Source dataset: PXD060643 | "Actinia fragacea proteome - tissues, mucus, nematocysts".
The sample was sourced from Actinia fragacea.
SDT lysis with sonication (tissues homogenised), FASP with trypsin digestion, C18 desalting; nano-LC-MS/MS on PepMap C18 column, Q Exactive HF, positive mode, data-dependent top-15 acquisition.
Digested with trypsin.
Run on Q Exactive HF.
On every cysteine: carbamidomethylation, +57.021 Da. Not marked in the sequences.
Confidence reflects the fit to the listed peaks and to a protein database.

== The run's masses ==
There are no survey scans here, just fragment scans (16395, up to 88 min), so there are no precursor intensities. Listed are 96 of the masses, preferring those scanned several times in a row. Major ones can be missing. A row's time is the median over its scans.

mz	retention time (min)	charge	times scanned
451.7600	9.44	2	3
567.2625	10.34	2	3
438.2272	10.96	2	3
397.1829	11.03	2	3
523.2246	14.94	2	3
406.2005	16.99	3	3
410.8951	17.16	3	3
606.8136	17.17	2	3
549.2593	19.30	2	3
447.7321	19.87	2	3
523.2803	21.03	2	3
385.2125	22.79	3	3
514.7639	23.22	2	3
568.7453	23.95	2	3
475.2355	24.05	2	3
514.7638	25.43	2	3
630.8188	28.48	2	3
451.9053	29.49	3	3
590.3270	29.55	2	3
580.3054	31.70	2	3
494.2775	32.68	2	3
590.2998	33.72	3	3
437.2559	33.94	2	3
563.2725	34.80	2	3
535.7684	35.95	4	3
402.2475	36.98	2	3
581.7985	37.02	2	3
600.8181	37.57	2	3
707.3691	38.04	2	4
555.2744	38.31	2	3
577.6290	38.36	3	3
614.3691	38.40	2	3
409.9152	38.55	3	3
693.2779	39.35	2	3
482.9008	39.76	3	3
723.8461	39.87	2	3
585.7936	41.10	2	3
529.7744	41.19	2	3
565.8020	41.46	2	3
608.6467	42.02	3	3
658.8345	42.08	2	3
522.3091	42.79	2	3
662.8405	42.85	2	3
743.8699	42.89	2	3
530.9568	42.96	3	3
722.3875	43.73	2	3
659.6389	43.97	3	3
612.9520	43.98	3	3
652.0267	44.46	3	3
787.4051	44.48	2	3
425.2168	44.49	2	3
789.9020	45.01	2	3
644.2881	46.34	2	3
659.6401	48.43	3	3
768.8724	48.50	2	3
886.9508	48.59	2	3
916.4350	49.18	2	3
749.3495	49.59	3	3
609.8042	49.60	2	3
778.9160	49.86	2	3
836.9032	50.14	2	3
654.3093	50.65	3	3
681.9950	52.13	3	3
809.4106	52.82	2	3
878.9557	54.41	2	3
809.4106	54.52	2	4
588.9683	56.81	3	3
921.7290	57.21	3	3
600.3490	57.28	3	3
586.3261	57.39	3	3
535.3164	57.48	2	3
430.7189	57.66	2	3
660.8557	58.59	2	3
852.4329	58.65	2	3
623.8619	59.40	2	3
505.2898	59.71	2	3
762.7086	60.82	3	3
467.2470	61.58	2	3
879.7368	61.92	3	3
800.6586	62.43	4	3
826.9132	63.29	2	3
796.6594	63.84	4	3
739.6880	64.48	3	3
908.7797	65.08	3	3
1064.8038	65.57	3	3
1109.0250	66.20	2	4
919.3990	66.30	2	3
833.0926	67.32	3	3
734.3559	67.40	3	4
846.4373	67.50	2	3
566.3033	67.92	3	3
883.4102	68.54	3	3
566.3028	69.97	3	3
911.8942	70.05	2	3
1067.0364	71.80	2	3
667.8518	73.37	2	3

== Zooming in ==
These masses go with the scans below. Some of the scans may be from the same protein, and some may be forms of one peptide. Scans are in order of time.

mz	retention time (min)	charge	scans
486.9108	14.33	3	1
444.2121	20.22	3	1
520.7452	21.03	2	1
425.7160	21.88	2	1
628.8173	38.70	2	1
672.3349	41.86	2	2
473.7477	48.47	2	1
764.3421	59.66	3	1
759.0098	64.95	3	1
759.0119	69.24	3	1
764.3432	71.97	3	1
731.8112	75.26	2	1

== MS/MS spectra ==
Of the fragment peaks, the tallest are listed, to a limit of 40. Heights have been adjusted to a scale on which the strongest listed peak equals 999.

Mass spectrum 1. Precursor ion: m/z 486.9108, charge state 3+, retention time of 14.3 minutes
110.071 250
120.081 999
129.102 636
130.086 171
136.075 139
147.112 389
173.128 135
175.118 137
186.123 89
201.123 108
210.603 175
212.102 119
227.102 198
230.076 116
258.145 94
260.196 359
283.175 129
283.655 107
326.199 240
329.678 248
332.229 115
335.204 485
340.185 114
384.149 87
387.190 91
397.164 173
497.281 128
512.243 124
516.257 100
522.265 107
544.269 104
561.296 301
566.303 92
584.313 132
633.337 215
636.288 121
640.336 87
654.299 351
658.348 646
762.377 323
Assigned peaks: 147.112 = y1; 332.229 = y3; 561.296 = y5; 658.348 = y6; 329.678 = y6^2; 397.164 = b3; 654.299 = b6; 129.102 = y1-H2O; 130.086 = y1-NH3; 544.269 = y5-NH3; 640.336 = y6-H2O; 636.288 = b6-H2O; 173.128 = int TV-CO; 186.123 = int GK; 201.123 = int TV; 212.102 = int PN; 230.076 = int ND; 258.145 = int TVG; 384.149 = int PNDG; 512.243 = int PNDGK; 110.071 = imm(H); 120.081 = imm(F)
Putative peptide: CVHTVGFPNDGKK
Conf.: 0.99
Lower-ranked matches: none found
Source protein: phosphoenolpyruvate carboxykinase (GTP) (LOC116303070, A0A6P8IMW7, Actinia tenebrosa)
Looks chimeric with: RKPDSIEVQQMK (3+), giving 497.281 = b4; 584.313 = b5; 633.337 = y5; 762.377 = y6

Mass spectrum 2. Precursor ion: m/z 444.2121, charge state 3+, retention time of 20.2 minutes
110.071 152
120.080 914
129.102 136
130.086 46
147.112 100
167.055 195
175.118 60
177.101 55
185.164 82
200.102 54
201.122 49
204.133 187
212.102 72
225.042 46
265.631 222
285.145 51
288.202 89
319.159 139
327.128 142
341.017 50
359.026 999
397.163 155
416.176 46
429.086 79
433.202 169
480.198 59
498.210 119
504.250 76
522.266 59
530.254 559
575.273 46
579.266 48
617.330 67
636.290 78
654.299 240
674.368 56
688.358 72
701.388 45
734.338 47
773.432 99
Against scan 1, this peptide measures about 128.10 Da lighter. Recurring here: that scan's b3, b6 and y1. Moved by the same mass, divided by the ion's charge: scan 1's y3 to 204.133 (y2 here), y5 to 433.202 (y4 here), y6 to 530.254 (y5 here), y6^2 to 265.631 (y5^2 here).
Assigned peaks: 147.112 = y1; 204.133 = y2; 319.159 = y3; 433.202 = y4; 530.254 = y5; 265.631 = y5^2; 734.338 = y7; 397.163 = b3; 498.210 = b4; 654.299 = b6; 129.102 = y1-H2O; 130.086 = y1-NH3; 416.176 = y4-NH3; 480.198 = b4-H2O; 579.266 = b5-H2O; 636.290 = b6-H2O; 201.122 = int TV; 212.102 = int PN; 327.128 = int PND; 110.071 = imm(H); 120.080 = imm(F)
Putative peptide: CVHTVGFPNDGK
Conf.: 0.99
Lower-ranked matches: none found
Source protein: phosphoenolpyruvate carboxykinase (GTP) (LOC116303070, A0A6P8IMW7, Actinia tenebrosa)

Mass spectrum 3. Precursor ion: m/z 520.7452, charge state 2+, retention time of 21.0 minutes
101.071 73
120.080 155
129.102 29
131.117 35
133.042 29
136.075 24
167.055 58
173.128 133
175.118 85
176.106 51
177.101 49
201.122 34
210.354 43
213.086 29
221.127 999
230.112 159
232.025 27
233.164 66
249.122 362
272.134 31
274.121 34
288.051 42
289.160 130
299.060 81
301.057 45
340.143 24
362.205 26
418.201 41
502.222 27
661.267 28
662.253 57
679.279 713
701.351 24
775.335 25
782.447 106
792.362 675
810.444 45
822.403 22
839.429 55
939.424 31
Assigned peaks: 175.118 = y1; 289.160 = y2; 418.201 = y3; 679.279 = y5; 340.143 = y5^2; 792.362 = y6; 939.424 = y7; 249.122 = b2; 362.205 = b3; 272.134 = y2-NH3; 502.222 = y4-NH3; 661.267 = y5-H2O; 662.253 = y5-NH3; 775.335 = y6-NH3; 221.127 = a2; 274.121 = int IC; 120.080 = imm(F); 133.042 = imm(C(cam))
Putative peptide: TFICTENR
Conf.: 0.99
Lower-ranked matches: none found
Source protein: phosphoenolpyruvate carboxykinase (GTP) (LOC116303070, A0A6P8IMW7, Actinia tenebrosa)

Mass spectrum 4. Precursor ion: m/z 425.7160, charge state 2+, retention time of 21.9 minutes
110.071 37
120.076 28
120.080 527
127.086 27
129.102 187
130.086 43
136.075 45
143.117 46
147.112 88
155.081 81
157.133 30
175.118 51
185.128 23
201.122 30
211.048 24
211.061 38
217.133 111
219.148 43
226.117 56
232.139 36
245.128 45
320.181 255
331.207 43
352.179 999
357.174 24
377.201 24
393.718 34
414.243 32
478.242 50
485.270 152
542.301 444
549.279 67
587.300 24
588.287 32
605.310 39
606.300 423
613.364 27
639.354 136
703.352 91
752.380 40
Assigned peaks: 175.118 = y1; 232.139 = y2; 331.207 = y3; 478.242 = y4; 549.279 = y5; 606.300 = y6; 703.352 = y7; 352.179 = y7^2; 245.128 = b2; 414.243 = y4-CH4SO; 542.301 = y6-CH4SO; 639.354 = y7-CH4SO; 320.181 = y7-CH4SO^2; 217.133 = a2; 393.718 = precursor-CH4SO^2; 127.086 = int PG-CO; 155.081 = int PG; 226.117 = int PGA; 120.080 = imm(F)
Putative peptide: FPGAM[+15.9949]VGR
Conf.: 0.99
Lower-ranked matches: none found
Source protein: phosphoenolpyruvate carboxykinase (GTP) (LOC116303070, A0A6P8IMW7, Actinia tenebrosa)

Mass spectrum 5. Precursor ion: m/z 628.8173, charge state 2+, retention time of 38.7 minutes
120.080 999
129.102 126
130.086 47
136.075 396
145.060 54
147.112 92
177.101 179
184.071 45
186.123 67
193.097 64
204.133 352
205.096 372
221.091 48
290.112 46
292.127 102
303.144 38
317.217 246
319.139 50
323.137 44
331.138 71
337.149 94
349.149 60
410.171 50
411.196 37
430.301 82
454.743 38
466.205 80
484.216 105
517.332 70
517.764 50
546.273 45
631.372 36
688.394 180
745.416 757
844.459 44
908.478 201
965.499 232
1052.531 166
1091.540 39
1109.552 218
Assigned peaks: 147.112 = y1; 204.133 = y2; 317.217 = y3; 430.301 = y4; 517.332 = y5; 631.372 = y6; 688.394 = y7; 745.416 = y8; 908.478 = y9; 454.743 = y9^2; 965.499 = y10; 1052.531 = y11; 1109.552 = y12; 205.096 = b2; 292.127 = b3; 349.149 = b4; 129.102 = y1-H2O; 130.086 = y1-NH3; 186.123 = y2-H2O; 517.764 = y11-H2O^2; 1091.540 = y12-H2O; 546.273 = y12-H2O^2; 331.138 = b4-H2O; 177.101 = a2; 145.060 = int GS; 193.097 = int GY-CO; 221.091 = int GY; 120.080 = imm(F); 136.075 = imm(Y)
Putative peptide: FGSGYGGNSLLGK
Conf.: 0.99
Lower-ranked matches: none found
Source protein: phosphoenolpyruvate carboxykinase (GTP) (LOC116303070, A0A6P8IMW7, Actinia tenebrosa)

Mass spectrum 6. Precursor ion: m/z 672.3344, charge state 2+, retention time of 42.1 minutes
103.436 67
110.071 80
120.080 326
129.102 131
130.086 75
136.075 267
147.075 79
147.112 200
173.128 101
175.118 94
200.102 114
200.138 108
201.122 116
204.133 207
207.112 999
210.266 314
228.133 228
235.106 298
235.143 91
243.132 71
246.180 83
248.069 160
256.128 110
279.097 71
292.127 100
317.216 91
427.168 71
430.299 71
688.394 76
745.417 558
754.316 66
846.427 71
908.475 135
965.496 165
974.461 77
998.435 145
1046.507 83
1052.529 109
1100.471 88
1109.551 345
Compared with scan 5, this peptide measures about 87.03 Da heavier. Shared peaks include that scan's y3, y4, y7, y8, y9, y10, y11 and y12. Shifted by that mass: that scan's b2 to 292.127 (b3 here).
Assigned peaks: 147.112 = y1; 204.133 = y2; 317.216 = y3; 430.299 = y4; 688.394 = y7; 745.417 = y8; 908.475 = y9; 965.496 = y10; 1052.529 = y11; 1109.551 = y12; 235.106 = b2; 292.127 = b3; 129.102 = y1-H2O; 130.086 = y1-NH3; 207.112 = a2; 173.128 = int SL-CO; 201.122 = int SL; 120.080 = imm(F); 136.075 = imm(Y)
Putative peptide: SFGSGYGGNSLLGK
Conf.: 0.99
Lower-ranked matches: none found
Source protein: phosphoenolpyruvate carboxykinase (GTP) (LOC116303070, A0A6P8IMW7, Actinia tenebrosa)

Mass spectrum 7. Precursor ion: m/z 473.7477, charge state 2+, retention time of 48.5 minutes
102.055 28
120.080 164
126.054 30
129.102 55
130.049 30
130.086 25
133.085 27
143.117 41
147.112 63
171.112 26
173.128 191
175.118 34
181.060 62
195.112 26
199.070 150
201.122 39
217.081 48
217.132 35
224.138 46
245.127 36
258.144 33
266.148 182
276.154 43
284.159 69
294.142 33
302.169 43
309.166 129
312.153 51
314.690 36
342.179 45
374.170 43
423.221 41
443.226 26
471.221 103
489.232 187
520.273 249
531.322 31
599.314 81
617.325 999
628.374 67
Assigned peaks: 147.112 = y1; 276.154 = y2; 423.221 = y3; 520.273 = y4; 617.325 = y5; 309.166 = y5^2; 130.049 = b1; 217.081 = b2; 129.102 = y1-H2O; 130.086 = y1-NH3; 258.144 = y2-H2O; 599.314 = y5-H2O; 199.070 = b2-H2O; 312.153 = b3-H2O; 102.055 = a1; 302.169 = a3; 173.128 = int SL-CO; 195.112 = int PP; 201.122 = int SL; 217.132 = int PF-CO; 245.127 = int PF; 342.179 = int PPF; 374.170 = int PFE; 471.221 = int PPFE; 120.080 = imm(F)
Putative peptide: [+42.0106]-SSLPPFEK
Conf.: 0.99
Lower-ranked matches: none found
Source protein: phosphoenolpyruvate carboxykinase (GTP) (LOC116303070, A0A6P8IMW7, Actinia tenebrosa)

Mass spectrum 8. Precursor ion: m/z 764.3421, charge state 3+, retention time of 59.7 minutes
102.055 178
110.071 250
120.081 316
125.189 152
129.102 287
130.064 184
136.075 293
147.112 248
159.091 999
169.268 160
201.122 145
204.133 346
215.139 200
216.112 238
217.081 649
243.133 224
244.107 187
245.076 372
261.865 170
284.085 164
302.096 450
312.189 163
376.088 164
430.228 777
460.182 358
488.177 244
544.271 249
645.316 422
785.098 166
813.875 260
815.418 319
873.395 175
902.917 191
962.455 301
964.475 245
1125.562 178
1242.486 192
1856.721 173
Assigned peaks: 147.112 = y1; 204.133 = y2; 430.228 = y4; 544.271 = y5; 645.316 = y6; 815.418 = y8; 962.455 = y9; 245.076 = b2; 302.096 = b3; 488.177 = b4; 129.102 = y1-H2O; 284.085 = b3-H2O; 217.081 = a2; 460.182 = a4; 215.139 = int LT; 216.112 = int GW-CO; 244.107 = int GW; 102.055 = imm(E); 110.071 = imm(H); 159.091 = imm(W)
Putative peptide: DEGWLAEHM[+15.9949]MIM[+15.9949]GLTNPEGK
Conf.: 0.50
Lower-ranked matches: DEGWLAEHMM[+15.9949]IM[+15.9949]GLTNPEGK (prob. 0.50)
Source protein: phosphoenolpyruvate carboxykinase (GTP) (LOC116303070, A0A6P8IMW7, Actinia tenebrosa)

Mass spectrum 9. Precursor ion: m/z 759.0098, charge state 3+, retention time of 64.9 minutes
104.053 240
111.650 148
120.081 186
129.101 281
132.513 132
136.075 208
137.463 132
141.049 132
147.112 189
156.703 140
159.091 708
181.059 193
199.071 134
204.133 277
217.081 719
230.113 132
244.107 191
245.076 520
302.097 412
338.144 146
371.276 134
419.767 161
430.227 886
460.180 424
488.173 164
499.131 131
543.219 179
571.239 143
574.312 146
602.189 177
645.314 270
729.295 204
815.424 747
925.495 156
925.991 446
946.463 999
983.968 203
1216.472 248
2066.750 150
Assigned peaks: 147.112 = y1; 204.133 = y2; 430.227 = y4; 645.314 = y6; 815.424 = y8; 946.463 = y9; 245.076 = b2; 302.097 = b3; 488.173 = b4; 543.219 = b9^2; 1216.472 = b10; 129.101 = y1-H2O; 217.081 = a2; 460.180 = a4; 244.107 = int GW; 338.144 = int AEH; 104.053 = imm(M); 159.091 = imm(W)
Putative peptide: DEGWLAEHM[+15.9949]MIMGLTNPEGK
Conf.: 0.85
Lower-ranked matches: DEGWLAEHMM[+15.9949]IMGLTNPEGK (prob. 0.10)
Source protein: phosphoenolpyruvate carboxykinase (GTP) (LOC116303070, A0A6P8IMW7, Actinia tenebrosa)

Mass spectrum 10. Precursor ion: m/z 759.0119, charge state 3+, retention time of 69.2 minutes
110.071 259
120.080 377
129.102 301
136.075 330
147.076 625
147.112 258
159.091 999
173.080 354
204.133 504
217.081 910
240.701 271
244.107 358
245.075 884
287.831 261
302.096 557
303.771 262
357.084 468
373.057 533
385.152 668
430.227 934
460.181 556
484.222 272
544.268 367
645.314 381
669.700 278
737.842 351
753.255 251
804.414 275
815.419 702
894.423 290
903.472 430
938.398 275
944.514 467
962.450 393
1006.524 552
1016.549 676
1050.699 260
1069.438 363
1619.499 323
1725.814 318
Same precursor as scan 9, but 4 min later. A modification may sit on another residue here, which would move the fragments between the two sites. The peaks in common include scan 9's b2, b3, y1, y2, y4, y6 and y8.
Assigned peaks: 147.112 = y1; 204.133 = y2; 430.227 = y4; 544.268 = y5; 645.314 = y6; 815.419 = y8; 962.450 = y9; 737.842 = y13^2; 894.423 = y16^2; 245.075 = b2; 302.096 = b3; 938.398 = b8; 1069.438 = b9; 129.102 = y1-H2O; 217.081 = a2; 244.107 = int GW; 110.071 = imm(H); 159.091 = imm(W)
Putative peptide: DEGWLAEHMMIM[+15.9949]GLTNPEGK
Conf.: 0.95
Lower-ranked matches: none found
Source protein: phosphoenolpyruvate carboxykinase (GTP) (LOC116303070, A0A6P8IMW7, Actinia tenebrosa)

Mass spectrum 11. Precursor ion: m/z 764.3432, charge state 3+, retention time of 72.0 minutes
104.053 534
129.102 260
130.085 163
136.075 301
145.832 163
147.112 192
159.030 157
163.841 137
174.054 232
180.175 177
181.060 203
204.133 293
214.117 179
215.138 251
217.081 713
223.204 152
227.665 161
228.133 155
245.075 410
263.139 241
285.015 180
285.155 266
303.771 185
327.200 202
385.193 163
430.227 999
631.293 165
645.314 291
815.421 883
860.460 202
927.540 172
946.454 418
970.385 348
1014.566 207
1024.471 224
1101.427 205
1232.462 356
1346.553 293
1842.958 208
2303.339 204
Compared with scan 10, the neutral mass is about 15.99 Da heavier. The peaks in common include scan 10's b2, y1, y2, y4, y6 and y8.
Assigned peaks: 147.112 = y1; 204.133 = y2; 430.227 = y4; 645.314 = y6; 815.421 = y8; 946.454 = y9; 245.075 = b2; 1232.462 = b10; 129.102 = y1-H2O; 130.085 = y1-NH3; 217.081 = a2; 215.138 = int LT; 104.053 = imm(M)
Putative peptide: DEGWLAEHM[+15.9949]M[+15.9949]IMGLTNPEGK
Conf.: 0.80
Lower-ranked matches: DEGW[+15.9949]LAEHM[+15.9949]MIMGLTNPEGK (prob. 0.05)
Source protein: phosphoenolpyruvate carboxykinase (GTP) (LOC116303070, A0A6P8IMW7, Actinia tenebrosa)

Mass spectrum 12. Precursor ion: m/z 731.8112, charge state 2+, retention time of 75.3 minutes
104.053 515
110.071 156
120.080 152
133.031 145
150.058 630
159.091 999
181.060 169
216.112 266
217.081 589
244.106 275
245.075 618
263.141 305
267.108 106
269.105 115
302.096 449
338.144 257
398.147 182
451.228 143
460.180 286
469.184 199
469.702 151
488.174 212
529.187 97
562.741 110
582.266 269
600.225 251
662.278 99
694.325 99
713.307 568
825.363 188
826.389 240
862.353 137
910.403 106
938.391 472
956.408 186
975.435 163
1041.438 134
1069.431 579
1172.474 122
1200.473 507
Against scan 9, this peptide measures about 812.40 Da lighter. The peaks in common include that scan's b2, b3 and b4.
Assigned peaks: 150.058 = y1; 263.141 = y2; 662.278 = y5; 862.353 = y7; 975.435 = y8; 245.075 = b2; 302.096 = b3; 488.174 = b4; 938.391 = b8; 469.702 = b8^2; 1069.431 = b9; 1200.473 = b10; 217.081 = a2; 460.180 = a4; 910.403 = a8; 1041.438 = a9; 1172.474 = a10; 216.112 = int GW-CO; 244.106 = int GW; 267.108 = int EH; 269.105 = int HM; 338.144 = int AEH; 398.147 = int EHM; 451.228 = int LAEH; 469.184 = int AEHM; 529.187 = int EHMM; 104.053 = imm(M); 110.071 = imm(H); 159.091 = imm(W)
Putative peptide: DEGWLAEHMMIM
Conf.: 0.99
Lower-ranked matches: none found
Source protein: phosphoenolpyruvate carboxykinase (GTP) (LOC116303070, A0A6P8IMW7, Actinia tenebrosa)

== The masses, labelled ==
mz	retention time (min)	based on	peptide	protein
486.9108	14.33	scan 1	CVHTVGFPNDGKK	phosphoenolpyruvate carboxykinase (GTP) (A0A6P8IMW7)
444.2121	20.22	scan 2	CVHTVGFPNDGK	phosphoenolpyruvate carboxykinase (GTP) (A0A6P8IMW7)
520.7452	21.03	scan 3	TFICTENR	phosphoenolpyruvate carboxykinase (GTP) (A0A6P8IMW7)
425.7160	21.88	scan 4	FPGAM[+15.9949]VGR	phosphoenolpyruvate carboxykinase (GTP) (A0A6P8IMW7)
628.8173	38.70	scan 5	FGSGYGGNSLLGK	phosphoenolpyruvate carboxykinase (GTP) (A0A6P8IMW7)
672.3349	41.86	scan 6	SFGSGYGGNSLLGK	phosphoenolpyruvate carboxykinase (GTP) (A0A6P8IMW7)
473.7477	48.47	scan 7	[+42.0106]-SSLPPFEK	phosphoenolpyruvate carboxykinase (GTP) (A0A6P8IMW7)
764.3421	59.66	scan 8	DEGWLAEHM[+15.9949]MIM[+15.9949]GLTNPEGK (site uncertain)	phosphoenolpyruvate carboxykinase (GTP) (A0A6P8IMW7)
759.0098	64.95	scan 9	DEGWLAEHM[+15.9949]MIMGLTNPEGK (site uncertain)	phosphoenolpyruvate carboxykinase (GTP) (A0A6P8IMW7)
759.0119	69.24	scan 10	DEGWLAEHMMIM[+15.9949]GLTNPEGK	phosphoenolpyruvate carboxykinase (GTP) (A0A6P8IMW7)
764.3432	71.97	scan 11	DEGWLAEHM[+15.9949]M[+15.9949]IMGLTNPEGK (site uncertain)	phosphoenolpyruvate carboxykinase (GTP) (A0A6P8IMW7)
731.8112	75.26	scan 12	DEGWLAEHMMIM	phosphoenolpyruvate carboxykinase (GTP) (A0A6P8IMW7)

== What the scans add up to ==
- Scans 1, 2, 3, 4, 5, 6, 7, 8, 9, 10, 11 and 12: 9 peptides of phosphoenolpyruvate carboxykinase (GTP) (LOC116303070, A0A6P8IMW7, Actinia tenebrosa). These scans cover residues 31-38, 113-120, 152-159, 214-226, 253-266 and 280-299 of its 644 residues.